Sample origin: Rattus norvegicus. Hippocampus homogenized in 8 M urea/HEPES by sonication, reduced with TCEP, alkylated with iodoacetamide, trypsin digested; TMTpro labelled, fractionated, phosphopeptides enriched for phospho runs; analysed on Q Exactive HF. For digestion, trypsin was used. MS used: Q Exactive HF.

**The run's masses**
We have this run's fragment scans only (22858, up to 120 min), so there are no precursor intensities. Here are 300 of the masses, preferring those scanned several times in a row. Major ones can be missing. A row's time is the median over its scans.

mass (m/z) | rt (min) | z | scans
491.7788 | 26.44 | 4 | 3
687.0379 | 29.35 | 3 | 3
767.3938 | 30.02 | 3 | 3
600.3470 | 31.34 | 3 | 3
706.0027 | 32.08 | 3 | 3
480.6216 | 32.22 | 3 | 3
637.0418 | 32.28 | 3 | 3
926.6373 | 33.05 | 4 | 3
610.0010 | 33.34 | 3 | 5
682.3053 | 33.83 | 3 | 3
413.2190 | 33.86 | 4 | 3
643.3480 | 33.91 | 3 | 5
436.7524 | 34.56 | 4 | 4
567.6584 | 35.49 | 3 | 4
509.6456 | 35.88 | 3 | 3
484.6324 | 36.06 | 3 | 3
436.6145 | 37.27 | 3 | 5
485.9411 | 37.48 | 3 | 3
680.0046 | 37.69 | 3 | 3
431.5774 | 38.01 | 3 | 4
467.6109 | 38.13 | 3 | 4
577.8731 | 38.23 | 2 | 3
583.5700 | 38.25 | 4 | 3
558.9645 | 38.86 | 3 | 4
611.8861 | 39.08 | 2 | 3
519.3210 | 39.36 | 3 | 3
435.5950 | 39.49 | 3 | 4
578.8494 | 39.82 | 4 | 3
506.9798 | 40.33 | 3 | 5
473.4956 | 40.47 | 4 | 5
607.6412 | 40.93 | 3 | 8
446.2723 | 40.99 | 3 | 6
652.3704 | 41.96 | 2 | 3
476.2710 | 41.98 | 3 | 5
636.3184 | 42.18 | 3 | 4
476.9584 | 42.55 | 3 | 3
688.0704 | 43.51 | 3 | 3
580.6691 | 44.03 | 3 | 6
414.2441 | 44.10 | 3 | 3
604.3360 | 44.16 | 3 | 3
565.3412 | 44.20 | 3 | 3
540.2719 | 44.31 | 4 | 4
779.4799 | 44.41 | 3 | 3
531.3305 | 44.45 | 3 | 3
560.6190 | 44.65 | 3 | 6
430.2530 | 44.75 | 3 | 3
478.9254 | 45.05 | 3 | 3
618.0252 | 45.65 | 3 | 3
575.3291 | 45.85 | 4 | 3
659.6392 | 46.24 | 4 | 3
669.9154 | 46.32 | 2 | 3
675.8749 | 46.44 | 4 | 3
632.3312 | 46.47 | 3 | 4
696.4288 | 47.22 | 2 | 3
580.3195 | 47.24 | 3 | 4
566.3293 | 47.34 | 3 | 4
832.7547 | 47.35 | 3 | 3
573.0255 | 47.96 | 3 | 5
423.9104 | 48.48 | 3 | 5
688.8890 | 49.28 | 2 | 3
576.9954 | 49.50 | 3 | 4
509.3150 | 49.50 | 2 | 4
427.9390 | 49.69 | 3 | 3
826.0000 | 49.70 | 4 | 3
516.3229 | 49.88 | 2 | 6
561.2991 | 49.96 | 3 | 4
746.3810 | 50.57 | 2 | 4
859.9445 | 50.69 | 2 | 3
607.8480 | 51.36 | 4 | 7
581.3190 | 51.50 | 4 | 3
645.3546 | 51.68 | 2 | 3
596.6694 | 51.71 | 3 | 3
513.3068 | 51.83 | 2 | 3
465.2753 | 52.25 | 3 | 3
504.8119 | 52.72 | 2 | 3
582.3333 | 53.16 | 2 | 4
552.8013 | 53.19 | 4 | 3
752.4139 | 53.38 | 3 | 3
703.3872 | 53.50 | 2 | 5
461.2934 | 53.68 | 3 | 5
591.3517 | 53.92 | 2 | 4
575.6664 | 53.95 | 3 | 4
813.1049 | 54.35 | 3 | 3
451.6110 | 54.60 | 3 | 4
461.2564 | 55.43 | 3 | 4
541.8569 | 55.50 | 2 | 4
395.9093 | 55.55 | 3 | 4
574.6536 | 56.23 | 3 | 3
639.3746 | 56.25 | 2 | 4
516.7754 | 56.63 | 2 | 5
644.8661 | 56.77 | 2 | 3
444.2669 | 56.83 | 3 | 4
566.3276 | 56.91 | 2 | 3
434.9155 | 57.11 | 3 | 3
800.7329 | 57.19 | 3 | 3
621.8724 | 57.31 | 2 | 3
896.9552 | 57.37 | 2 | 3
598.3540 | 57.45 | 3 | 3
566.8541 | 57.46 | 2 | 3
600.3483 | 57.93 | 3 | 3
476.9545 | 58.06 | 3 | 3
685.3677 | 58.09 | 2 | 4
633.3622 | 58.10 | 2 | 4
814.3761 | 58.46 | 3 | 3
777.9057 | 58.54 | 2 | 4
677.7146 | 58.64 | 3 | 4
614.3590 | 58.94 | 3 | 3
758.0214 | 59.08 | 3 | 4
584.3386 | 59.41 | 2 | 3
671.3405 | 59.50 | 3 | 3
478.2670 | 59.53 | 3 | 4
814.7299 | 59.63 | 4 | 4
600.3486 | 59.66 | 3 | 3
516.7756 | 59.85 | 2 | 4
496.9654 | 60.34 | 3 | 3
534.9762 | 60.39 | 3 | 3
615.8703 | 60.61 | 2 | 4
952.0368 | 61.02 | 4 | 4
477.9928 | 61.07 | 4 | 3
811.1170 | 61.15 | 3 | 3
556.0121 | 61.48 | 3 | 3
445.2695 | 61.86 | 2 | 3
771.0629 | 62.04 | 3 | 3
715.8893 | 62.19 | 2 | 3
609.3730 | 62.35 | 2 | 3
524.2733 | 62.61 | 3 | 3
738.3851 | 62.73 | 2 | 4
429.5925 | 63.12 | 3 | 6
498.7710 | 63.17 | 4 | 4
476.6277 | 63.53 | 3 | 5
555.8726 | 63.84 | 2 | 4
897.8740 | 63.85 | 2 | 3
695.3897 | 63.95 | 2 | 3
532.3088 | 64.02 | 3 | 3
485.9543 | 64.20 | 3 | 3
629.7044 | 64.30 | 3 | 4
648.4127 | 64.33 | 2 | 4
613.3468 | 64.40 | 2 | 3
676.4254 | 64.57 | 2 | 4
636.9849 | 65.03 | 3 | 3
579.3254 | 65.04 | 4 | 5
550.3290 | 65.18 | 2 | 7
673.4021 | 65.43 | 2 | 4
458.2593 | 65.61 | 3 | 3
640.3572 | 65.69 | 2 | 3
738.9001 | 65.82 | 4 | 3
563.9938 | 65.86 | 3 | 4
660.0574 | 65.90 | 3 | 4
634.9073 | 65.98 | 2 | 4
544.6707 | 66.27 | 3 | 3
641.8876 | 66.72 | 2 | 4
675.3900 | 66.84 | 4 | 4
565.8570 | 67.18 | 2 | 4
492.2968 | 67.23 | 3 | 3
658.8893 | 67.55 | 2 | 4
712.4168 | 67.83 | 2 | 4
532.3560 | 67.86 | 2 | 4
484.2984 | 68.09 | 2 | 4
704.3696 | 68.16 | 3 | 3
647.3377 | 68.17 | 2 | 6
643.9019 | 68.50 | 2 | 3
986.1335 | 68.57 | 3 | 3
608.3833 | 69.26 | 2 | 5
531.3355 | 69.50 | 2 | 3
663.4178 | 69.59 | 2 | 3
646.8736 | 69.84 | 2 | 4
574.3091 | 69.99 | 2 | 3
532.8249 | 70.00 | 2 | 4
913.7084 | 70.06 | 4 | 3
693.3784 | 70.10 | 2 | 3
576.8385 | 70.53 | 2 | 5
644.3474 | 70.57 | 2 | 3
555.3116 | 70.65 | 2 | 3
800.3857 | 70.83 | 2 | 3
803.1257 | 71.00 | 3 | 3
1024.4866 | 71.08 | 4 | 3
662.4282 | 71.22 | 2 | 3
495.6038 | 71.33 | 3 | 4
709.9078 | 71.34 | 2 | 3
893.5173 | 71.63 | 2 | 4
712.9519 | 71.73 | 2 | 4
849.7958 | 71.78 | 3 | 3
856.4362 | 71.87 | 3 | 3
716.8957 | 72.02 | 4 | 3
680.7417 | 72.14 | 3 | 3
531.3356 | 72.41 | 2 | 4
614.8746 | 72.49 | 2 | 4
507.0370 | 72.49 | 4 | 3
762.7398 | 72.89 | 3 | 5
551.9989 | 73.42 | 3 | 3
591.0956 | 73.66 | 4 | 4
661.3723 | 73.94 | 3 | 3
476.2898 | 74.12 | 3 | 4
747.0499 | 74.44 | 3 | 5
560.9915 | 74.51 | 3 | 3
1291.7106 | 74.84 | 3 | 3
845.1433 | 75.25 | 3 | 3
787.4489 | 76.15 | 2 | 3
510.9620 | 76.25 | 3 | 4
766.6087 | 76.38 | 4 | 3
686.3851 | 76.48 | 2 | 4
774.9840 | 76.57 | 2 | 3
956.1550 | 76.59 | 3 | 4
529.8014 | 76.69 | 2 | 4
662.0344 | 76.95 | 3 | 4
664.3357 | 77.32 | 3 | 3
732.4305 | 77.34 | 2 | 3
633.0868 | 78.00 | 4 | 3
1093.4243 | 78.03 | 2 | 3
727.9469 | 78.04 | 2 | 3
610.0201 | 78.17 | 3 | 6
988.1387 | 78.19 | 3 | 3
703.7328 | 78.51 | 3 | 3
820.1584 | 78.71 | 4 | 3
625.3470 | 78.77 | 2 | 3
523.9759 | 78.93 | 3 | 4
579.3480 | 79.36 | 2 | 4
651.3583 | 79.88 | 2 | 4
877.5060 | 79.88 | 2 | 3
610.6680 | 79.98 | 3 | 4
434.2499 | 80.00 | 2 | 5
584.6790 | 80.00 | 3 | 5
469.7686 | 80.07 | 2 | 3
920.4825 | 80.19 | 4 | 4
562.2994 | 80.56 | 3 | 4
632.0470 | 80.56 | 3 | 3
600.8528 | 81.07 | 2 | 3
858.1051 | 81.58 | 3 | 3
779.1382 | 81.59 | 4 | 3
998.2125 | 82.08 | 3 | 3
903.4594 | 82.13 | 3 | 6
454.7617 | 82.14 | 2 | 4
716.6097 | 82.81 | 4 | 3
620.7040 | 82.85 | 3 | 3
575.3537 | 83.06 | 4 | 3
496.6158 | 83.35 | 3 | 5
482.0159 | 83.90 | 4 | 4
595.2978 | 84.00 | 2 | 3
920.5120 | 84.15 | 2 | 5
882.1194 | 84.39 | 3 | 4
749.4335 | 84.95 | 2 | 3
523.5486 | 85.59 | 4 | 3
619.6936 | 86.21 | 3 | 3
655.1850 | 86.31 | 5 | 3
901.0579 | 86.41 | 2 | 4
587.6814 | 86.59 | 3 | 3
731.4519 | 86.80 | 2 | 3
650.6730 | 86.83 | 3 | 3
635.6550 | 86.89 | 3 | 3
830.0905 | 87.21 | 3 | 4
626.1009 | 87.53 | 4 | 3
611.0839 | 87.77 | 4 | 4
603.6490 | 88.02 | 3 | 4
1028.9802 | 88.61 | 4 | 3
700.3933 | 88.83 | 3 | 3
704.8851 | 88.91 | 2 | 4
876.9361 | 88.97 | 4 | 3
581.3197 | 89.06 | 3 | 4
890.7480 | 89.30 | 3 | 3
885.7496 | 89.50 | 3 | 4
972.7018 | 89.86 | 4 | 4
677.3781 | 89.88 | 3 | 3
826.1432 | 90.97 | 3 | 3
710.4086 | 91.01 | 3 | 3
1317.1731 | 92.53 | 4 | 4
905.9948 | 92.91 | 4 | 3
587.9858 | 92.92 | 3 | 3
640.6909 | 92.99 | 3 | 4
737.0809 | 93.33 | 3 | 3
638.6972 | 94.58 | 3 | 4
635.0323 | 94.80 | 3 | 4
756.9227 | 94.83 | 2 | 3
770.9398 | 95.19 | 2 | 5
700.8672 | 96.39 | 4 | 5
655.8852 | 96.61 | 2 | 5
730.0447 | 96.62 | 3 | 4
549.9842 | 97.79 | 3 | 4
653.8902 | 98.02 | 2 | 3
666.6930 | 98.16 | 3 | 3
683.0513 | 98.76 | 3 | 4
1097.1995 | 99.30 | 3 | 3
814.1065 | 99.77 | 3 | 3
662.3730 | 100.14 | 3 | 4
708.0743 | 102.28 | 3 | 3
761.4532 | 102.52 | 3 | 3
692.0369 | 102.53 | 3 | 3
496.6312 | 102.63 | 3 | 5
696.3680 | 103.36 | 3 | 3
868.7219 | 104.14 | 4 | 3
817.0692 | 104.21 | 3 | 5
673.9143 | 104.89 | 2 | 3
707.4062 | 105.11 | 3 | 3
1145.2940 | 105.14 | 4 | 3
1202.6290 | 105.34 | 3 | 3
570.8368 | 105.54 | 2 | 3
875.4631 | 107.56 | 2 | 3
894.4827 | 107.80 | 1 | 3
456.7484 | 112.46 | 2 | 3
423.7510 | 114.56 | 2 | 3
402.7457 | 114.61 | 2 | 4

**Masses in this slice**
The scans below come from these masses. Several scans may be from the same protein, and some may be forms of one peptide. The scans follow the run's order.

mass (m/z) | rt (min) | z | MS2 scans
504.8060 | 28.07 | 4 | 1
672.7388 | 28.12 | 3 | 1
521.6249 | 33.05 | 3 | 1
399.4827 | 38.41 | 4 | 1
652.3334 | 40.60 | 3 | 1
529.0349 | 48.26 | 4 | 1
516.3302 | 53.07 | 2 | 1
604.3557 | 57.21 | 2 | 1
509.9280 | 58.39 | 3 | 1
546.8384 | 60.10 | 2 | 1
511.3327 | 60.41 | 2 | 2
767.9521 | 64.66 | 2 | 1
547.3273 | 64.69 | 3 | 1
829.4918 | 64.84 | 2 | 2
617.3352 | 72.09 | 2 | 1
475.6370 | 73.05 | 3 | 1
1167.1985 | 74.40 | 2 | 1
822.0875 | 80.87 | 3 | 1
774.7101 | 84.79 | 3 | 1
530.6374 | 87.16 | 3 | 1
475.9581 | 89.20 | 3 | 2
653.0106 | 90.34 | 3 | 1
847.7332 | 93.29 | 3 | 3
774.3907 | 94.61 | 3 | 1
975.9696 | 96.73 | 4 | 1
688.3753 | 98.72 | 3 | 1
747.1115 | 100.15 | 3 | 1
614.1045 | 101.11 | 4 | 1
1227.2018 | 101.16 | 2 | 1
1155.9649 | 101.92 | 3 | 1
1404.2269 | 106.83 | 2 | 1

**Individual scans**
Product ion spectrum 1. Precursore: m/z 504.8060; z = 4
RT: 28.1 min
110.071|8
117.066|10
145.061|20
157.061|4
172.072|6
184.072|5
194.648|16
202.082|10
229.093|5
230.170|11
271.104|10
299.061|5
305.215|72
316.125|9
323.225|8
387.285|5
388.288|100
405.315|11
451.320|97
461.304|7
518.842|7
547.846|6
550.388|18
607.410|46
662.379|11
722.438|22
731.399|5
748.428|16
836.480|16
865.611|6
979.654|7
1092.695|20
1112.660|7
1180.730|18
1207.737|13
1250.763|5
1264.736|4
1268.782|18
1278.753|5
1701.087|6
What each peak is: 451.320: y1 +K(tmtpro), 550.388: y2 +V, 607.410: y3 +G, 722.438: y4 +D, 836.480: y5 +N, 1268.782: y6 +K(tmtpro), 1701.087: y7 +K(tmtpro), 145.061: b2 +SG, 202.082: b3 +G, 316.125: b4 +N, 748.428: b5 +K(tmtpro), 1180.730: b6 +K(tmtpro), 1250.763: y6-H2O, 184.072: b3-H2O, 731.399: b5-NH3, 117.066: a2, 172.072: int(GN), 229.093: int(GGN), 662.379: int(K(tmtpro)ND), 865.611: int(K(tmtpro)K(tmtpro)), 979.654: int(NK(tmtpro)K(tmtpro)), 305.215: whole tag
Putative peptide: SGGNK(tmtpro)K(tmtpro)NDGVK(tmtpro)
P(correct): 99%
From: Calcium/calmodulin-dependent protein kinase type II subunit alpha (Camk2a, P11275)

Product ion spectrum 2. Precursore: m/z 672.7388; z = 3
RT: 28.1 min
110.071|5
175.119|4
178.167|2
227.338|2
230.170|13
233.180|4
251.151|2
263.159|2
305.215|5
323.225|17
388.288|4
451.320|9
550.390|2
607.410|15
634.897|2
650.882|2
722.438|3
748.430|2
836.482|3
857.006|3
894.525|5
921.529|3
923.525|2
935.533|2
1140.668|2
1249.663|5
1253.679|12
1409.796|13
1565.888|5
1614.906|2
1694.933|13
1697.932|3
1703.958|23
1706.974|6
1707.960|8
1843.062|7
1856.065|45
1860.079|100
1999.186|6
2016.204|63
Same neutral mass as scan 1, at another charge and at about the same time. Recurring here: scan 1's b5, y1, y2, y3, y4 and y5.
What each peak is: 451.320: y1 +K(tmtpro), 550.390: y2 +V, 607.410: y3 +G, 722.438: y4 +D, 836.482: y5 +N, 634.897: y6++ +K(tmtpro), 748.430: b5, 1409.796: b8 +K(tmtpro)ND, 1565.888: b10 +GV, 2016.204: prec, 305.215: whole tag
Putative peptide: SGGNK(tmtpro)K(tmtpro)NDGVK(tmtpro)
P(correct): 90%
From: Calcium/calmodulin-dependent protein kinase type II subunit alpha (Camk2a, P11275)

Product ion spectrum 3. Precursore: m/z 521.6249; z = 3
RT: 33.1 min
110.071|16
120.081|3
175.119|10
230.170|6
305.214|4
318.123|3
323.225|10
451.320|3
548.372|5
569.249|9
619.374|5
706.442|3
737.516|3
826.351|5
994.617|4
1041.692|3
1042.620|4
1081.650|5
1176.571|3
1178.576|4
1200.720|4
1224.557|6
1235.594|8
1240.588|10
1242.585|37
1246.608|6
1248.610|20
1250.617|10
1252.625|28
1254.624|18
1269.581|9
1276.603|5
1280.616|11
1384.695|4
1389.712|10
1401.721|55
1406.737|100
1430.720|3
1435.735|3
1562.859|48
What each peak is: 175.119: y1 +R, 569.249: y4 +SFC(cam), 826.351: y6 +QE, 737.516: b1 +(tmtpro)-K(tmtpro), 994.617: b3 +QE, 1081.650: b4 +S, 318.123: y2-NH3, 1562.859: prec, 120.081: imm. F, 305.214: whole tag
Putative peptide: (tmtpro)-K(tmtpro)QESFC(cam)R
P(correct): 90%
From: GRIP1-associated protein 1 (Gripap1, Q9JHZ4)

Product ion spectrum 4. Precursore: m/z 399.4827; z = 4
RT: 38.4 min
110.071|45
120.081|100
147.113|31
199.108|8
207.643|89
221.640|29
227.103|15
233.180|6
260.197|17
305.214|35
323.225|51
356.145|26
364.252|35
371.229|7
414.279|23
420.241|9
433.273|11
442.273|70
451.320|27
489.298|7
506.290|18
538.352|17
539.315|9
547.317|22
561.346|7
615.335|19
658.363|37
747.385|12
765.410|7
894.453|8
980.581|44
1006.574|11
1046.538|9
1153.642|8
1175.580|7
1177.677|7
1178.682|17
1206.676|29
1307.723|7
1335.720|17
What each peak is: 451.320: y1 +K(tmtpro), 1006.574: y6, 1153.642: y7 +F, 442.273: b1 +(tmtpro)-H, 221.640: b1++, 658.363: b3-H2O, 414.279: a1, 561.346: a2, 356.145: int(PEE), 110.071: imm. H, 120.081: imm. F, 305.214: whole tag
Putative peptide: (tmtpro)-HFSPEELK(tmtpro)
P(correct): 90%
From: Alpha-crystallin B chain (Cryab, P23928)

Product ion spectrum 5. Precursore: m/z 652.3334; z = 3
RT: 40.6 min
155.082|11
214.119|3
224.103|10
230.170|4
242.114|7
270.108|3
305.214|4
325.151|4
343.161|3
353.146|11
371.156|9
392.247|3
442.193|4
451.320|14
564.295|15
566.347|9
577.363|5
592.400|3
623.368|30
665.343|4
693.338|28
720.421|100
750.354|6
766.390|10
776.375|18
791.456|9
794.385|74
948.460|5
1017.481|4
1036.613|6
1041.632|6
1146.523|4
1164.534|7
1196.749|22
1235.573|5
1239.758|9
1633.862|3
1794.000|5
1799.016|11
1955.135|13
What each peak is: 451.320: y1 +K(tmtpro), 566.347: y2 +D, 623.368: y3 +G, 720.421: y4 +P, 791.456: y5 +A, 392.247: b1 +(tmtpro)-S, 564.295: b3 +GD, 693.338: b4 +E, 794.385: b5 +T, 948.460: b7 +PG, 1164.534: b9 +SE, 1235.573: b10 +A, 776.375: b5-H2O, 1017.481: b8-H2O, 1146.523: b9-H2O, 665.343: a4, 766.390: a5, 155.082: int(PG), 224.103: int(PGS-H2O), 242.114: int(PGS), 270.108: int(PGD), 343.161: int(TPGS), 371.156: int(PGSE), 442.193: int(PGSEA), 305.214: whole tag
Putative peptide: (tmtpro)-SGDETPGSEAPGDK(tmtpro)
P(correct): 99%
From: Heterogeneous nuclear ribonucleoprotein U-like protein 2 (Hnrnpul2, A6HZV0)

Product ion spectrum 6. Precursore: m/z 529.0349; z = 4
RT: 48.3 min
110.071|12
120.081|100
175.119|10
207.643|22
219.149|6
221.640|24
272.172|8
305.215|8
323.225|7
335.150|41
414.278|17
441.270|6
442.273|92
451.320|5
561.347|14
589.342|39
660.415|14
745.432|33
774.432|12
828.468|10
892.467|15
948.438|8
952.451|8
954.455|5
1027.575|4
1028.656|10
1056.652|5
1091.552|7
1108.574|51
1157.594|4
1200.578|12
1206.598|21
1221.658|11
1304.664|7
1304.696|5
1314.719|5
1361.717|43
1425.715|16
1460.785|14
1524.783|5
What each peak is: 175.119: y1 +R, 335.150: y2 +C(cam), 1108.574: y6, 1221.658: y7 +L, 1425.715: y9 +GM(ox), 1524.783: y10 +V, 442.273: b1 +(tmtpro)-H, 221.640: b1++, 589.342: b2 +F, 745.432: b4 +VG, 892.467: b5 +M(ox), 1091.552: y6-NH3, 1304.696: y8-CH4SO, 1361.717: y9-CH4SO, 1460.785: y10-CH4SO, 828.468: b5-CH4SO, 414.278: a1, 561.347: a2, 660.415: a3, 774.432: int(PEK(tmtpro)D), 110.071: imm. H, 120.081: imm. F, 305.215: whole tag
Putative peptide: (tmtpro)-HFVGM(ox)LPEK(tmtpro)DC(cam)R
P(correct): 99%
From: Destrin (Dstn, Q7M0E3)

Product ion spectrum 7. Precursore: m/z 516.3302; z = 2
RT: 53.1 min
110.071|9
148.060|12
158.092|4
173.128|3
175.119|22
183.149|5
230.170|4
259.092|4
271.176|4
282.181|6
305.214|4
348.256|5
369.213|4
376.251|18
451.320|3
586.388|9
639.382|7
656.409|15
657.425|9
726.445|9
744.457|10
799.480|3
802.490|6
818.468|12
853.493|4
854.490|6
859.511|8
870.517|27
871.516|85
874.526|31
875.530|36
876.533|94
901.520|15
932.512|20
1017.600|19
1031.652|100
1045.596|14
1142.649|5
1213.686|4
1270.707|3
What each peak is: 175.119: y1 +R, 656.409: y6, 376.251: b1 +(tmtpro)-A, 586.388: b3 +PI, 657.425: b4 +A, 744.457: b5 +S, 158.092: y1-NH3, 271.176: y2-NH3, 639.382: y6-NH3, 726.445: b5-H2O, 348.256: a1, 1031.652: prec, 305.214: whole tag
Putative peptide: (tmtpro)-APIASIR
P(correct): 99%
From: Protein AF1q (Mllt11, Q5M971)

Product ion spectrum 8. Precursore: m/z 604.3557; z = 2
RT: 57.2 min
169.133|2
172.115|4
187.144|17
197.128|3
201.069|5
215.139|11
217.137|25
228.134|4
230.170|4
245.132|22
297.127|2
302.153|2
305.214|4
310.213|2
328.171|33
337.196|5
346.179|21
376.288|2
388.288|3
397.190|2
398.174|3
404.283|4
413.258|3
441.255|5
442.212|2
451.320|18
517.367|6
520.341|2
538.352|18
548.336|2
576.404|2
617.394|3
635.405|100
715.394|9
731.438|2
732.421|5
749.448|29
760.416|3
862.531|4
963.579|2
What each peak is: 451.320: y1 +K(tmtpro), 538.352: y2 +S, 635.405: y3 +P, 749.448: y4 +N, 862.531: y5 +I, 963.579: y6 +T, 245.132: b2 +ML, 346.179: b3 +T, 520.341: y2-H2O, 617.394: y3-H2O, 731.438: y4-H2O, 732.421: y4-NH3, 328.171: b3-H2O, 441.255: b4-H2O, 217.137: a2, 187.144: int(LT-CO), 197.128: int(LT-H2O), 215.139: int(LT), 228.134: int(IN), 305.214: whole tag
Putative peptide: MLTINPSK(tmtpro)
P(correct): 99%
From: Calcium/calmodulin-dependent protein kinase type II subunit alpha (Camk2a, P11275)

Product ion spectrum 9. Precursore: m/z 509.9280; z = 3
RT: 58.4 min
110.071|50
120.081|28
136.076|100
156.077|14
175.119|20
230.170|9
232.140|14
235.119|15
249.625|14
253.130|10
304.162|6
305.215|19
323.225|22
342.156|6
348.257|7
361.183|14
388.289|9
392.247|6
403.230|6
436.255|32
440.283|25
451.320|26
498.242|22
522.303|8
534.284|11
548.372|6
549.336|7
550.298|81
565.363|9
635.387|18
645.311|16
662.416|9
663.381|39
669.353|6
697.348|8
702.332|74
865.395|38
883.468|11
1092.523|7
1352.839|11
What each peak is: 175.119: y1 +R, 232.140: y2 +G, 361.183: y3 +E, 498.242: y4 +H, 249.625: y4++, 645.311: y5 +F, 702.332: y6 +G, 865.395: y7 +Y, 1092.523: y9 +NL, 436.255: b1 +(tmtpro)-M, 550.298: b2 +N, 663.381: b3 +L, 883.468: b5 +YG, 522.303: a2, 635.387: a3, 342.156: int(GFH), 110.071: imm. H, 120.081: imm. F, 136.076: imm. Y, 305.215: whole tag
Putative peptide: (tmtpro)-MNLYGFHEGR
P(correct): 99%
From: Tenascin XB (Tnxb, A0A8I6AJ44)

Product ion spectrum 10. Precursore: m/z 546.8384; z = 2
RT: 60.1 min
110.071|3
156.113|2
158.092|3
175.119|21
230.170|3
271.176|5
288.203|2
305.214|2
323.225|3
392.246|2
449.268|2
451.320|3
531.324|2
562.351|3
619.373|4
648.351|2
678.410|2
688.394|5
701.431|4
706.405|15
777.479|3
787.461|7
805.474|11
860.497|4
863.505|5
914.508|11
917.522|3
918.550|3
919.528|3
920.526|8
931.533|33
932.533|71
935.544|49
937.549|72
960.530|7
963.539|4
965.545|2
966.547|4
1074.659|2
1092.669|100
What each peak is: 175.119: y1 +R, 288.203: y2 +L, 531.324: y5 +GSV, 701.431: y7 +GL, 392.246: b1 +(tmtpro)-S, 449.268: b2 +G, 562.351: b3 +L, 619.373: b4 +G, 706.405: b5 +S, 805.474: b6 +V, 918.550: b7 +L, 158.092: y1-NH3, 271.176: y2-NH3, 688.394: b5-H2O, 787.461: b6-H2O, 678.410: a5, 777.479: a6, 1092.669: prec, 305.214: whole tag
Putative peptide: (tmtpro)-SGLGSVLR
P(correct): 99%
From: GRIP1-associated protein 1 (Gripap1, Q9JHZ4)

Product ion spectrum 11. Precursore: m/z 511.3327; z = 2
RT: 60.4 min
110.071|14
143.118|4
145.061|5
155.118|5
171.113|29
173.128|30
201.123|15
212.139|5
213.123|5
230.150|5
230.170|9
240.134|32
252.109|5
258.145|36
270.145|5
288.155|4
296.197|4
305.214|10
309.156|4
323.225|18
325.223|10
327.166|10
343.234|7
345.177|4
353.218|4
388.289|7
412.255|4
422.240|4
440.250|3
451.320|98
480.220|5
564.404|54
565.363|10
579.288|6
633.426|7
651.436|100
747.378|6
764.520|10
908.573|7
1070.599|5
What each peak is: 451.320: y1 +K(tmtpro), 564.404: y2 +L, 651.436: y3 +S, 764.520: y4 +L, 908.573: y6 +GS, 171.113: b2 +LG, 258.145: b3 +S, 633.426: y3-H2O, 240.134: b3-H2O, 353.218: b4-H2O, 440.250: b5-H2O, 143.118: a2, 230.150: a3, 145.061: int(GS), 173.128: int(SL-CO), 201.123: int(SL), 270.145: int(SLS-H2O), 288.155: int(SLS), 345.177: int(GSLS), 305.214: whole tag
Putative peptide: LGSLSLK(tmtpro)
P(correct): 95%
From: Ras-specific guanine nucleotide-releasing factor 1 (Rasgrf1, P28818) (or a close relative)

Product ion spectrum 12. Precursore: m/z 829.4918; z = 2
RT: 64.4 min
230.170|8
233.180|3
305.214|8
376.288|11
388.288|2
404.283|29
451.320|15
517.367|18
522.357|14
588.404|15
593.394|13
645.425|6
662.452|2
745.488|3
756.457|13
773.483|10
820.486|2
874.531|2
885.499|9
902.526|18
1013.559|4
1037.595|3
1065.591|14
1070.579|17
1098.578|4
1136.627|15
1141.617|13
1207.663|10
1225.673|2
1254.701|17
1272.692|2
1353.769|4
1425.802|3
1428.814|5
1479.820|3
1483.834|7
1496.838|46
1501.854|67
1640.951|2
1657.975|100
What each peak is: 451.320: y1 +K(tmtpro), 522.357: y2 +A, 593.394: y3 +A, 756.457: y4 +Y, 885.499: y5 +E, 1013.559: y6 +Q, 1070.579: y7 +G, 1141.617: y8 +A, 1254.701: y9 +L, 404.283: b1 +(tmtpro)-V, 517.367: b2 +L, 588.404: b3 +A, 645.425: b4 +G, 773.483: b5 +Q, 902.526: b6 +E, 1065.591: b7 +Y, 1136.627: b8 +A, 1207.663: b9 +A, 376.288: a1, 745.488: a5, 874.531: a6, 1037.595: a7, 820.486: prec-H2O++, 1657.975: prec, 305.214: whole tag
Putative peptide: (tmtpro)-VLAGQEYAAK(tmtpro)
P(correct): 99%
From: Calcium/calmodulin-dependent protein kinase type II subunit alpha (Camk2a, P11275)

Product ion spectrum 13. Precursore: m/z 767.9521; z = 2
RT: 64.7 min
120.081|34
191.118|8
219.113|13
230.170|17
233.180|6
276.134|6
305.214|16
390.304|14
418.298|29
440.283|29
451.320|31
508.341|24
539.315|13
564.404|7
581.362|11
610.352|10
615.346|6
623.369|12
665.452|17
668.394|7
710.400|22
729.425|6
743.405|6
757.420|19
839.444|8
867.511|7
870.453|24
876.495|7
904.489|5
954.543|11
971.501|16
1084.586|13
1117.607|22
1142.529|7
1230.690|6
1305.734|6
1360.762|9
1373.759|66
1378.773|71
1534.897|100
What each peak is: 451.320: y1 +K(tmtpro), 564.404: y2 +I, 665.452: y3 +T, 867.511: y5 +SD, 954.543: y6 +S, 1117.607: y7 +Y, 418.298: b1 +(tmtpro)-I, 581.362: b2 +Y, 668.394: b3 +S, 870.453: b5 +SD, 971.501: b6 +T, 1084.586: b7 +I, 390.304: a1, 1534.897: prec, 305.214: whole tag
Putative peptide: (tmtpro)-IYSSDTIK(tmtpro)
P(correct): 99%
From: Unconventional myosin-VI (Myo6, A0A8I6ACM8)

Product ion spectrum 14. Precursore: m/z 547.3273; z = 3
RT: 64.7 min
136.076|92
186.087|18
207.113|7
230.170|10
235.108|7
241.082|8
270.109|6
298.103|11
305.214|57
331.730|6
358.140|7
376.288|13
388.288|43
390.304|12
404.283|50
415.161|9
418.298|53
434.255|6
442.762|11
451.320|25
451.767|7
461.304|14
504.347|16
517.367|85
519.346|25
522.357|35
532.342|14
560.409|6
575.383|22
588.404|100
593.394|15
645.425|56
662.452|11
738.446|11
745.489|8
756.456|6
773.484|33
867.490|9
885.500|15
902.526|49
What each peak is: no assignments
Putative peptide: unassigned

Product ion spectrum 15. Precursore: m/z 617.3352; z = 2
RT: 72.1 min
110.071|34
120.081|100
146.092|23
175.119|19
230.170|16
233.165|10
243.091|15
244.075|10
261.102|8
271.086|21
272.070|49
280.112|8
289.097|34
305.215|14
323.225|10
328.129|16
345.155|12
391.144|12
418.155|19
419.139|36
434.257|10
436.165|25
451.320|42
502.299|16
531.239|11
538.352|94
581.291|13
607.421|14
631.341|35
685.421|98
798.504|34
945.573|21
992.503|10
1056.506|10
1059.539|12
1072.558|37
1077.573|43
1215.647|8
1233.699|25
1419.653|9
What each peak is: 451.320: y1 +K(tmtpro), 538.352: y2 +S, 685.421: y3 +F, 798.504: y4 +L, 945.573: y5 +F, 289.097: b2 +QC(cam), 436.165: b3 +F, 271.086: b2-H2O, 272.070: b2-NH3, 418.155: b3-H2O, 419.139: b3-NH3, 531.239: b4-H2O, 261.102: a2, 120.081: imm. F, 305.215: whole tag
Putative peptide: QC(cam)FLFSK(tmtpro)
P(correct): 99%
From: Ras-specific guanine nucleotide-releasing factor 1 (Rasgrf1, P28818)

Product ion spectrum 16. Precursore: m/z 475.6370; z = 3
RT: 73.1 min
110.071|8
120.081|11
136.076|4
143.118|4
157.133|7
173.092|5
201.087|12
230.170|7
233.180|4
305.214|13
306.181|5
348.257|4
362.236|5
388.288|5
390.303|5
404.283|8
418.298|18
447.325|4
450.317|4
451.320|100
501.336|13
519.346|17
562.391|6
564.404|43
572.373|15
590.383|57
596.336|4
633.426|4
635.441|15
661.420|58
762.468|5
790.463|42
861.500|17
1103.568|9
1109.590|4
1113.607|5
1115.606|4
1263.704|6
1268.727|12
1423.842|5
What each peak is: 451.320: y1 +K(tmtpro), 564.404: y2 +L, 635.441: y3 +A, 418.298: b1 +(tmtpro)-I, 519.346: b2 +T, 590.383: b3 +A, 661.420: b4 +A, 790.463: b5 +E, 861.500: b6 +A, 501.336: b2-H2O, 572.373: b3-H2O, 390.303: a1, 562.391: a3, 633.426: a4, 762.468: a5, 173.092: int(TA), 201.087: int(AE), 305.214: whole tag
Putative peptide: (tmtpro)-ITAAEALK(tmtpro)
P(correct): 95%
Next best: (tmtpro)-LTAAEALK(tmtpro) (5%)
These differ only by I and L, which have the same mass.
From: Calcium/calmodulin-dependent protein kinase type II subunit alpha (Camk2a, P11275)

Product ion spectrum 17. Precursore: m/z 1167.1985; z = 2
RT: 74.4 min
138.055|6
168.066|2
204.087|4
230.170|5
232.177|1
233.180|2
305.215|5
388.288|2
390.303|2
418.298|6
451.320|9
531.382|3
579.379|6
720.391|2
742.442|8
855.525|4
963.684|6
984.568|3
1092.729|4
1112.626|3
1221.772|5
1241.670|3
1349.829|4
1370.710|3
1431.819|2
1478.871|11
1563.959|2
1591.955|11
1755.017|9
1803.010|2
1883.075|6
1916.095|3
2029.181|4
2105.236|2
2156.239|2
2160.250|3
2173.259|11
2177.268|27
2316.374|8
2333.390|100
What each peak is: 451.320: y1 +K(tmtpro), 579.379: y2 +Q, 742.442: y3 +Y, 855.525: y4 +L, 984.568: y5 +E, 1112.626: y6 +Q, 1241.670: y7 +E, 1370.710: y8 +E, 1803.010: y9 +K(tmtpro), 1916.095: y10 +L, 418.298: b1 +(tmtpro)-I, 531.382: b2 +L, 963.684: b3 +K(tmtpro), 1092.729: b4 +E, 1221.772: b5 +E, 1349.829: b6 +Q, 1478.871: b7 +E, 1591.955: b8 +L, 1755.017: b9 +Y, 1883.075: b10 +Q, 390.303: a1, 1563.959: a8, 2333.390: prec, 305.215: whole tag
Putative peptide: (tmtpro)-ILK(tmtpro)EEQELYQK(tmtpro)
P(correct): 99%
From: Unconventional myosin-VI (Myo6, A0A8I6ACM8)

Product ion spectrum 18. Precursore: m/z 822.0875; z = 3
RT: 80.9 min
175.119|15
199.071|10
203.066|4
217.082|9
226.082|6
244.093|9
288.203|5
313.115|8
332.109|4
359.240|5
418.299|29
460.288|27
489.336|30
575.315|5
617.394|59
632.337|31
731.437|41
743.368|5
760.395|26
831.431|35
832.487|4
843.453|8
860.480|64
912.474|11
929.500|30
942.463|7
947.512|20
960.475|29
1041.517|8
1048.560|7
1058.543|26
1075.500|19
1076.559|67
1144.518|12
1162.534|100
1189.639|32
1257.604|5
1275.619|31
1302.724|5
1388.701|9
What each peak is: 175.119: y1 +R, 288.203: y2 +L, 359.240: y3 +A, 460.288: y4 +T, 575.315: y5 +D, 632.337: y6 +G, 760.395: y7 +Q, 831.431: y8 +A, 960.475: y9 +E, 1075.500: y10 +D, 1162.534: y11 +S, 1275.619: y12 +I, 1388.701: y13 +L, 418.299: b1 +(tmtpro)-I, 489.336: b2 +A, 617.394: b3 +Q, 731.437: b4 +N, 860.480: b5 +E, 947.512: b6 +S, 1076.559: b7 +E, 1189.639: b8 +L, 1302.724: b9 +I, 743.368: y7-NH3, 942.463: y9-H2O, 1144.518: y11-H2O, 1257.604: y12-H2O, 843.453: b5-NH3, 929.500: b6-H2O, 1058.543: b7-H2O, 832.487: a5, 1048.560: a7, 199.071: int(ES-H2O), 203.066: int(SD), 217.082: int(ES), 226.082: int(NE-H2O), 244.093: int(NE), 332.109: int(SDE)
Putative peptide: (tmtpro)-IAQNESELISDEAQGDTALR
P(correct): 99%
From: Unconventional myosin-VI (Myo6, A0A8I6ACM8)

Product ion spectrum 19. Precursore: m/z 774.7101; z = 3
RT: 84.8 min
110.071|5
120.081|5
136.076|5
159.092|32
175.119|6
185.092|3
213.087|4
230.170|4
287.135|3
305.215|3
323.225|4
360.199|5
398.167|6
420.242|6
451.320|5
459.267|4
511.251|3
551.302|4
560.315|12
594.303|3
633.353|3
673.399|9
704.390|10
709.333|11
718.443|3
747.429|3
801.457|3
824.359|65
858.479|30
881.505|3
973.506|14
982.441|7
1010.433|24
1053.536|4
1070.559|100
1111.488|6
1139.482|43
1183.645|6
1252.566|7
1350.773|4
What each peak is: 175.119: y1 +R, 360.199: y3 +GQ, 459.267: y4 +V, 560.315: y5 +T, 673.399: y6 +I, 801.457: y7 +Q, 858.479: y8 +G, 973.506: y9 +D, 1070.559: y10 +P, 1183.645: y11 +I, 420.242: b1 +(tmtpro)-D, 594.303: b3 +SS, 709.333: b4 +D, 824.359: b5 +D, 1010.433: b6 +W, 1139.482: b7 +E, 1252.566: b8 +I, 1053.536: y10-NH3, 982.441: a6, 1111.488: a7, 185.092: int(PD-CO), 213.087: int(PD), 398.167: int(PDGQ), 511.251: int(PDGQI), 159.092: imm. W, 305.215: whole tag
Putative peptide: (tmtpro)-DSSDDWEIPDGQITVGQR
P(correct): 99%
From: non-specific serine/threonine protein kinase (Braf, A0ABK0LDY4)

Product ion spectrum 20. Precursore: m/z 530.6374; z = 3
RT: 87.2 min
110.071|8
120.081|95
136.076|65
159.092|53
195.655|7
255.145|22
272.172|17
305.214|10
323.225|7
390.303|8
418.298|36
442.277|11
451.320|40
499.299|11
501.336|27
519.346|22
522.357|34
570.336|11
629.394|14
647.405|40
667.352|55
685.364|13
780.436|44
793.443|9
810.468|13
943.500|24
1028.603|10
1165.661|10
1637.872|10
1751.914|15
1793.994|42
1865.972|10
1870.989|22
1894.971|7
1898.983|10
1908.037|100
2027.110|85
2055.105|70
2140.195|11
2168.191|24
What each peak is: 272.172: y2 +PR, 442.277: y4 +GI, 499.299: y5 +G, 570.336: y6 +A, 667.352: y7 +D(-h2o), 780.436: y8 +L, 943.500: y9 +Y, 418.298: b1 +(tmtpro)-I, 519.346: b2 +T, 647.405: b3 +Q, 810.468: b4 +Y, 255.145: y2-NH3, 501.336: b2-H2O, 629.394: b3-H2O, 793.443: b4-NH3, 390.303: a1, 136.076: imm. Y, 305.214: whole tag
Putative peptide: (tmtpro)-ITQYLD(-h2o)AGGIPR
P(correct): 90%
From: Calcium/calmodulin-dependent protein kinase type II subunit alpha (Camk2a, P11275)

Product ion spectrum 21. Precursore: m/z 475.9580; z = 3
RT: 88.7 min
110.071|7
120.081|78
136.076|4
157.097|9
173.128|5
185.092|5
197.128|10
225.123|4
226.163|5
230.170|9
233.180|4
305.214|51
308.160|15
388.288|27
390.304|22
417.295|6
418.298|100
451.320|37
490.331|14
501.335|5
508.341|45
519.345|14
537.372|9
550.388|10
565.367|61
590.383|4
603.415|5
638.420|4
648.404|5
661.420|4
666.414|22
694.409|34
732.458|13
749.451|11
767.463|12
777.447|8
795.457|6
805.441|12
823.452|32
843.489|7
What each peak is: no assignments
Putative peptide: not identified

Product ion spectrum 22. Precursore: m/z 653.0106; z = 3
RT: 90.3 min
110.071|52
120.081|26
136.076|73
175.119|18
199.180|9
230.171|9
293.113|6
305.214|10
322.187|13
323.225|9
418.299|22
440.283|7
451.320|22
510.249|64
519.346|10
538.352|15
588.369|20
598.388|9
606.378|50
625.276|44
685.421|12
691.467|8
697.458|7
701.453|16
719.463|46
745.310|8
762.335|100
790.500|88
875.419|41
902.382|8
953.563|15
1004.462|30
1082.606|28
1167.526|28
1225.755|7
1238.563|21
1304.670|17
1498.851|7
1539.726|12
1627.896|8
What each peak is: 175.119: y1 +R, 322.187: y2 +F, 510.249: y4 +GM, 625.276: y5 +D, 762.335: y6 +H, 875.419: y7 +I, 1004.462: y8 +E, 1167.526: y9 +Y, 1238.563: y10 +A, 1539.726: y13 +TSL, 418.299: b1 +(tmtpro)-I, 519.346: b2 +T, 606.378: b3 +S, 719.463: b4 +L, 790.500: b5 +A, 953.563: b6 +Y, 1082.606: b7 +E, 745.310: y6-NH3, 588.369: b3-H2O, 701.453: b4-H2O, 691.467: a4, 293.113: int(YE), 110.071: imm. H, 120.081: imm. F, 136.076: imm. Y, 305.214: whole tag
Putative peptide: (tmtpro)-ITSLAYEIHDGMFR
P(correct): 99%
From: Membrane-bound glycerophospholipid O-acyltransferase 2 (Mboat2, Q3T1J2)

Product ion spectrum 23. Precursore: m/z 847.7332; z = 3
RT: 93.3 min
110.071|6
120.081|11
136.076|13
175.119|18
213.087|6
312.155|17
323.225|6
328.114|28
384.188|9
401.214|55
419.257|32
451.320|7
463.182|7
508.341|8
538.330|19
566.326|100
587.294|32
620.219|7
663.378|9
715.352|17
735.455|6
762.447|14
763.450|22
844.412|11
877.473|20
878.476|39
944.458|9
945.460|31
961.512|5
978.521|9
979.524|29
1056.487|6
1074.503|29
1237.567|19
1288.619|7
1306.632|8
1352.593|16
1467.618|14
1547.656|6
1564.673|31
What each peak is: 175.119: y1 +R, 401.214: y3 +PE, 587.294: y4 +W, 715.352: y5 +Q, 944.458: y7 +TQ, 419.257: b1 +(tmtpro)-N, 566.326: b2 +F, 663.378: b3 +P, 762.447: b4 +V, 877.473: b5 +D, 978.521: b6 +T, 384.188: y3-NH3, 538.330: a2, 213.087: int(PD), 312.155: int(PVD), 328.114: int(PDD), 620.219: int(PDDYE), 120.081: imm. F, 136.076: imm. Y
Putative peptide: (tmtpro)-NFPVDTPDDYETQQWPER
P(correct): 99%
From: Secretogranin-2 (Scg2, P10362)

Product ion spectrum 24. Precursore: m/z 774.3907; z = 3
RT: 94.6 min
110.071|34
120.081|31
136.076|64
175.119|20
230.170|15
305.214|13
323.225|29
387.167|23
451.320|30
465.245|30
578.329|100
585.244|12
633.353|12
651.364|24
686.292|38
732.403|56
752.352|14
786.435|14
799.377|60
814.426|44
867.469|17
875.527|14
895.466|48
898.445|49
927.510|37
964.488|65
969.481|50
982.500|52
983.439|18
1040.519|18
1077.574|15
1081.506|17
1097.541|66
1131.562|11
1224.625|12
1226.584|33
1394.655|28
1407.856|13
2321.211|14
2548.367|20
What each peak is: 175.119: y1 +R, 585.244: y4 +C(cam)YS, 686.292: y5 +T, 799.377: y6 +L, 898.445: y7 +V, 969.481: y8 +A, 1040.519: y9 +A, 1097.541: y10 +G, 1226.584: y11 +E, 465.245: b1 +(tmtpro)-C(cam), 578.329: b2 +L, 732.403: b4 +PG, 895.466: b5 +Y, 982.500: b6 +S, 1224.625: b8 +LE, 964.488: b6-H2O, 1077.574: b7-H2O, 867.469: a5, 136.076: imm. Y, 305.214: whole tag
Putative peptide: (tmtpro)-C(cam)LPGYSLEGAAVLTC(cam)YSR
P(correct): 99%
From: Seizure 6-like protein 2 (Sez6l2, A6I9J3)

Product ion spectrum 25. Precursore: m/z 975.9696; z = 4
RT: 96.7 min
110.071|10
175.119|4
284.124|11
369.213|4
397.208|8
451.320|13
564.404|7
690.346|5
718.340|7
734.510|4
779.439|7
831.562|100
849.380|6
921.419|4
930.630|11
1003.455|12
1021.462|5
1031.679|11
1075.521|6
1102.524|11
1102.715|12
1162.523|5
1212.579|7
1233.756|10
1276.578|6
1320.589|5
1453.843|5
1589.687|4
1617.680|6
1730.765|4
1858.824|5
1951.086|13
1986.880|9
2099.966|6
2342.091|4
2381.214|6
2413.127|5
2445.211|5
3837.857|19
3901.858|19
What each peak is: 175.119: y1 +R, 1276.578: y10, 1162.523: b7, 1320.589: b9 +AS, 1617.680: b11 +HC(cam), 1730.765: b12 +I, 1858.824: b13 +Q, 1986.880: b14 +Q, 2099.966: b15 +I, 2342.091: b17 +LE, 2413.127: b18 +A, 1075.521: y9-CH4SO, 1212.579: y10-CH4SO, 1589.687: a11, 110.071: imm. H
Putative peptide: (tmtpro)-EYYSEADASHC(cam)IQQILEAVLHC(cam)HQM(ox)GVVHR
P(correct): 90%
From: Calcium/calmodulin-dependent protein kinase type II subunit alpha (Camk2a, P11275) (or a close relative)

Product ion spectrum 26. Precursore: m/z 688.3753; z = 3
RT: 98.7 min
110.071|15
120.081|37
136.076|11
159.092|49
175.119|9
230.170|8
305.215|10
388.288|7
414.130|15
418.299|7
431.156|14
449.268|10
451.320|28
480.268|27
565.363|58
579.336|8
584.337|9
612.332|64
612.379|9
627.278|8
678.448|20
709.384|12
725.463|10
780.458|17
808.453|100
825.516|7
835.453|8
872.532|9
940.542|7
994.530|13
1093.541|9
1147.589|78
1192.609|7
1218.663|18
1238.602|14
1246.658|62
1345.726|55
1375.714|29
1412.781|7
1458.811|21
What each peak is: 451.320: y1 +K(tmtpro), 565.363: y2 +N, 678.448: y3 +I, 825.516: y4 +F, 940.542: y5 +D, 449.268: b2 +(tmtpro)-GS, 612.332: b3 +Y, 709.384: b4 +P, 808.453: b5 +V, 994.530: b6 +W, 1238.602: b8 +ED, 584.337: a3, 780.458: a5, 431.156: int(WED), 627.278: int(PVWED), 120.081: imm. F, 136.076: imm. Y, 159.092: imm. W, 305.215: whole tag
Putative peptide: (tmtpro)-GSYPVWEDFINK(tmtpro)
P(correct): 99%
From: MTSS I-BAR domain containing 1 (Mtss1, A0ABK0LKU5)

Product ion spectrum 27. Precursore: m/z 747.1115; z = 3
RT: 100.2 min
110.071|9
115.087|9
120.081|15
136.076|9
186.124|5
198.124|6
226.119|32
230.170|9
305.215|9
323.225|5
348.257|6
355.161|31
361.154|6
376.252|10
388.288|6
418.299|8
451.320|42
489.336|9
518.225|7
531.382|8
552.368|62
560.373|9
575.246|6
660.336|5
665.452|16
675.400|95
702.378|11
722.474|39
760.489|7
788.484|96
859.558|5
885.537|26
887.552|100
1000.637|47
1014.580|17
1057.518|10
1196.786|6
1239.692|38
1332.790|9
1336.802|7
What each peak is: 451.320: y1 +K(tmtpro), 552.368: y2 +T, 665.452: y3 +I, 722.474: y4 +G, 885.537: y5 +Y, 1014.580: y6 +E, 1239.692: y8 +PQ, 376.252: b1 +(tmtpro)-A, 489.336: b2 +L, 560.373: b3 +A, 675.400: b4 +D, 788.484: b5 +I, 887.552: b6 +V, 1000.637: b7 +I, 348.257: a1, 760.489: a5, 859.558: a6, 198.124: int(PQ-CO), 226.119: int(PQ), 355.161: int(PQE), 518.225: int(PQEY), 575.246: int(PQEYG), 136.076: imm. Y, 305.215: whole tag
Putative peptide: (tmtpro)-ALADIVIPQEYGITK(tmtpro)
P(correct): 99%
From: Inositol hexakisphosphate and diphosphoinositol-pentakisphosphate kinase (Ppip5k2, A0ABK0LQY2)

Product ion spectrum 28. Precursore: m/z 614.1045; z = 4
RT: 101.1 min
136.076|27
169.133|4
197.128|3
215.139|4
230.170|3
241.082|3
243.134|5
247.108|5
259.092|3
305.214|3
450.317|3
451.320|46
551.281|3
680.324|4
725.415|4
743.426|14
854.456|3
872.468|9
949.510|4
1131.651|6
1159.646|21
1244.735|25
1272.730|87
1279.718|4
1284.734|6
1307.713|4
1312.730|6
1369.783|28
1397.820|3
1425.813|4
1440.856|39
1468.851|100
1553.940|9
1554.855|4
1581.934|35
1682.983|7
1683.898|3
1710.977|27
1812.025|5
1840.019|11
What each peak is: 451.320: y1 +K(tmtpro), 743.426: y3 +EY, 872.468: y4 +E, 551.281: b2 +(tmtpro)-MD, 680.324: b3 +E, 949.510: b5 +LR, 1159.646: b7 +PL, 1272.730: b8 +I, 1369.783: b9 +P, 1468.851: b10 +V, 1581.934: b11 +L, 1710.977: b12 +E, 1840.019: b13 +E, 725.415: y3-H2O, 854.456: y4-H2O, 1131.651: a7, 1244.735: a8, 1440.856: a10, 1553.940: a11, 1682.983: a12, 1812.025: a13, 169.133: int(PV-CO), 197.128: int(PV), 215.139: int(EL-CO), 241.082: int(EE-H2O), 243.134: int(EL), 259.092: int(EE), 136.076: imm. Y, 305.214: whole tag
Putative peptide: (tmtpro)-MDELRPLIPVLEEYK(tmtpro)
P(correct): 99%
From: Noelin (Olfm1, Q62609)

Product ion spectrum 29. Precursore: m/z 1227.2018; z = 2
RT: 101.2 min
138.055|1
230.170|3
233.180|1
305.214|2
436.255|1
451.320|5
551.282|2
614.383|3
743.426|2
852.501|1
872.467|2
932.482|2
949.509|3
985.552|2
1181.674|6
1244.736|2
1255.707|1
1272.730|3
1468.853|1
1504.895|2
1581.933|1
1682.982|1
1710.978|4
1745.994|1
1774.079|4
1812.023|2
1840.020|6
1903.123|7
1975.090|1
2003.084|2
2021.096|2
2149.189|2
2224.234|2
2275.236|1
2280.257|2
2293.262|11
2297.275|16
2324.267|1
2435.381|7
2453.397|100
Same neutral mass as scan 28, at another charge and at about the same time. Shared peaks include that scan's b8, b10, b11, b12, b13, y1, y3 and y4.
What each peak is: 451.320: y1 +K(tmtpro), 614.383: y2 +Y, 743.426: y3 +E, 872.467: y4 +E, 985.552: y5 +L, 1181.674: y7 +PV, 1504.895: y10 +PLI, 1774.079: y12 +LR, 1903.123: y13 +E, 436.255: b1 +(tmtpro)-M, 551.282: b2 +D, 949.509: b5 +ELR, 1272.730: b8 +PLI, 1468.853: b10 +PV, 1581.933: b11 +L, 1710.978: b12 +E, 1840.020: b13 +E, 2003.084: b14 +Y, 932.482: b5-NH3, 1255.707: b8-NH3, 1244.736: a8, 1682.982: a12, 1812.023: a13, 1975.090: a14, 2453.397: prec, 305.214: whole tag
Putative peptide: (tmtpro)-MDELRPLIPVLEEYK(tmtpro)
P(correct): 99%
From: Noelin (Olfm1, Q62609)

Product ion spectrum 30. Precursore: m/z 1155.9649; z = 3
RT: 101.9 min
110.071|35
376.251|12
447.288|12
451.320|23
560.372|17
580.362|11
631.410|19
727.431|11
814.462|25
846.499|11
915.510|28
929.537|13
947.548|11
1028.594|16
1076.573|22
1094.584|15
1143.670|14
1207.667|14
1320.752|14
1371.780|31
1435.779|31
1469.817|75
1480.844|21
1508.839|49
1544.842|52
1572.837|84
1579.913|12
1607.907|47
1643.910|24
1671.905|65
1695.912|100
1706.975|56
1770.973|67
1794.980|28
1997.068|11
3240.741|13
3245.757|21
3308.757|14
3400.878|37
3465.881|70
What each peak is: 451.320: y1 +K(tmtpro), 580.362: y2 +E, 727.431: y3 +F, 814.462: y4 +S, 915.510: y5 +T, 1028.594: y6 +L, 1469.817: y11, 1695.912: y13 +PE, 1794.980: y14 +V, 376.251: b1 +(tmtpro)-A, 447.288: b2 +A, 560.372: b3 +L, 631.410: b4 +A, 846.499: b7 +GGT, 947.548: b8 +T, 1094.584: b9 +M(ox), 1207.667: b10 +I, 1320.752: b11 +I, 1435.779: b12 +D, 1572.837: b13 +H, 1671.905: b14 +V, 1770.973: b15 +V, 1997.068: b17 +PE, 929.537: b8-H2O, 1076.573: b9-H2O, 1143.670: b10-CH4SO, 1371.780: b12-CH4SO, 1508.839: b13-CH4SO, 1607.907: b14-CH4SO, 1706.975: b15-CH4SO, 1544.842: a13, 1643.910: a14, 3465.881: prec, 110.071: imm. H
Putative peptide: (tmtpro)-AALAGGTTM(ox)IIDHVVPEPGSSLLTSFEK(tmtpro)
P(correct): 99%
From: Dihydropyrimidinase-related protein 1 (Crmp1, Q62950)

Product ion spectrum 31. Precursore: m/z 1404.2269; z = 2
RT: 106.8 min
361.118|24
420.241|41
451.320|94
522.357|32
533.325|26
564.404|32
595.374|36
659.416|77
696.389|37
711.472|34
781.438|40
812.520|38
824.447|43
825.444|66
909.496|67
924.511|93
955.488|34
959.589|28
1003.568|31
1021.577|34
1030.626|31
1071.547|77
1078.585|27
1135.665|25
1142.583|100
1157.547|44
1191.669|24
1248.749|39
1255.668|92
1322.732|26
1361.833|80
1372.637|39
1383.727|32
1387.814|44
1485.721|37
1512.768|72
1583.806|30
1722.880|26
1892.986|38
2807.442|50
What each peak is: 451.320: y1 +K(tmtpro), 564.404: y2 +L, 711.472: y3 +F, 812.520: y4 +T, 959.589: y5 +F, 1030.626: y6 +A, 1322.732: y8 +YE, 420.241: b1 +(tmtpro)-D, 533.325: b2 +L, 696.389: b3 +Y, 824.447: b4 +Q, 955.488: b5 +M, 1157.547: b7 +SD, 1372.637: b9 +SQ, 1485.721: b10 +L, 2807.442: prec
Putative peptide: (tmtpro)-DLYQMSDSQLYEAFTFLK(tmtpro)
P(correct): 99%
From: Dihydropyrimidinase-related protein 1 (Crmp1, Q62950)

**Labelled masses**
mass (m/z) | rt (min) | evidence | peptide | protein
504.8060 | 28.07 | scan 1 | SGGNK(tmtpro)K(tmtpro)NDGVK(tmtpro) | Camk2a
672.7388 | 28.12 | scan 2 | SGGNK(tmtpro)K(tmtpro)NDGVK(tmtpro) | Camk2a
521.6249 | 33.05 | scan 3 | (tmtpro)-K(tmtpro)QESFC(cam)R | Gripap1
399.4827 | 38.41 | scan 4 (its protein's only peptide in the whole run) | (tmtpro)-HFSPEELK(tmtpro) | Cryab (rests on one peptide)
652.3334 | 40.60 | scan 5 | (tmtpro)-SGDETPGSEAPGDK(tmtpro) | Hnrnpul2
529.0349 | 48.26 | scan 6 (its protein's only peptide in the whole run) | (tmtpro)-HFVGM(ox)LPEK(tmtpro)DC(cam)R | Dstn (rests on one peptide)
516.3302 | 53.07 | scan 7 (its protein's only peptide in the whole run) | (tmtpro)-APIASIR | Mllt11 (rests on one peptide)
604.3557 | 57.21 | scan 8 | MLTINPSK(tmtpro) | Camk2a
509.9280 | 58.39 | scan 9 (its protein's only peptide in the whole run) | (tmtpro)-MNLYGFHEGR | Tnxb (rests on one peptide)
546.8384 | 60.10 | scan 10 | (tmtpro)-SGLGSVLR | Gripap1
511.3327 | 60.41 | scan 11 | LGSLSLK(tmtpro) | Rasgrf1 (or a close relative)
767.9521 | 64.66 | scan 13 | (tmtpro)-IYSSDTIK(tmtpro) | Myo6
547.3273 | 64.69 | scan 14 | unassigned | -
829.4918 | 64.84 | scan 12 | (tmtpro)-VLAGQEYAAK(tmtpro) | Camk2a
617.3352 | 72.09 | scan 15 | QC(cam)FLFSK(tmtpro) | Rasgrf1
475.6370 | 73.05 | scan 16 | (tmtpro)-ITAAEALK(tmtpro) | Camk2a
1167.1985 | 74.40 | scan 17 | (tmtpro)-ILK(tmtpro)EEQELYQK(tmtpro) | Myo6
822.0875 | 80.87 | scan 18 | (tmtpro)-IAQNESELISDEAQGDTALR | Myo6
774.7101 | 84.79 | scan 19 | (tmtpro)-DSSDDWEIPDGQITVGQR | Braf
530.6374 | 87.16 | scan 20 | (tmtpro)-ITQYLD(-h2o)AGGIPR | Camk2a
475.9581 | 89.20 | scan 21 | unassigned | -
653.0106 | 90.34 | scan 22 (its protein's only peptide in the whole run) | (tmtpro)-ITSLAYEIHDGMFR | Mboat2 (rests on one peptide)
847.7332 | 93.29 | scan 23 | (tmtpro)-NFPVDTPDDYETQQWPER | Scg2
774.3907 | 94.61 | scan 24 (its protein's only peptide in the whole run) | (tmtpro)-C(cam)LPGYSLEGAAVLTC(cam)YSR | Sez6l2 (rests on one peptide)
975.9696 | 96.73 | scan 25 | (tmtpro)-EYYSEADASHC(cam)IQQILEAVLHC(cam)HQM(ox)GVVHR | Camk2a (or a close relative)
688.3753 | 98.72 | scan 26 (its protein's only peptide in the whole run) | (tmtpro)-GSYPVWEDFINK(tmtpro) | Mtss1 (rests on one peptide)
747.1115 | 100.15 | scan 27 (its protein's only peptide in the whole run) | (tmtpro)-ALADIVIPQEYGITK(tmtpro) | Ppip5k2 (rests on one peptide)
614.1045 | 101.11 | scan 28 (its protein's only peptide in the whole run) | (tmtpro)-MDELRPLIPVLEEYK(tmtpro) | Olfm1 (rests on one peptide)
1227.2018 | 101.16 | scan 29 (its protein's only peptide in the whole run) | (tmtpro)-MDELRPLIPVLEEYK(tmtpro) | Olfm1 (rests on one peptide)
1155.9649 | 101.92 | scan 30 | (tmtpro)-AALAGGTTM(ox)IIDHVVPEPGSSLLTSFEK(tmtpro) | Crmp1
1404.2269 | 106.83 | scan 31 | (tmtpro)-DLYQMSDSQLYEAFTFLK(tmtpro) | Crmp1

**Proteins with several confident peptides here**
- Scans 1, 2, 8, 12, 16, 20 and 25: 6 peptides of Calcium/calmodulin-dependent protein kinase type II subunit alpha (Camk2a, P11275). These scans cover residues 33-42, 105-134, 251-258, 260-267, 318-328 and 434-445 of its 478 residues. 1 of the peptides could also come from a close relative.
- Scans 3 and 10: 2 peptides of GRIP1-associated protein 1 (Gripap1, Q9JHZ4). These scans cover residues 234-240 and 767-774 of its 837 residues.
- Scans 11 and 15: 2 peptides of Ras-specific guanine nucleotide-releasing factor 1 (Rasgrf1, P28818). These scans cover residues 479-485 and 491-497 of its 1244 residues. 1 of the peptides could also come from a close relative.
- Scans 13, 17 and 18: 3 peptides of Unconventional myosin-VI (Myo6, A0A8I6ACM8). These scans cover residues 106-113, 488-498 and 1016-1035 of its 1294 residues.
- Scans 30 and 31: 2 peptides of Dihydropyrimidinase-related protein 1 (Crmp1, Q62950). These scans cover residues 95-122 and 172-189 of its 572 residues.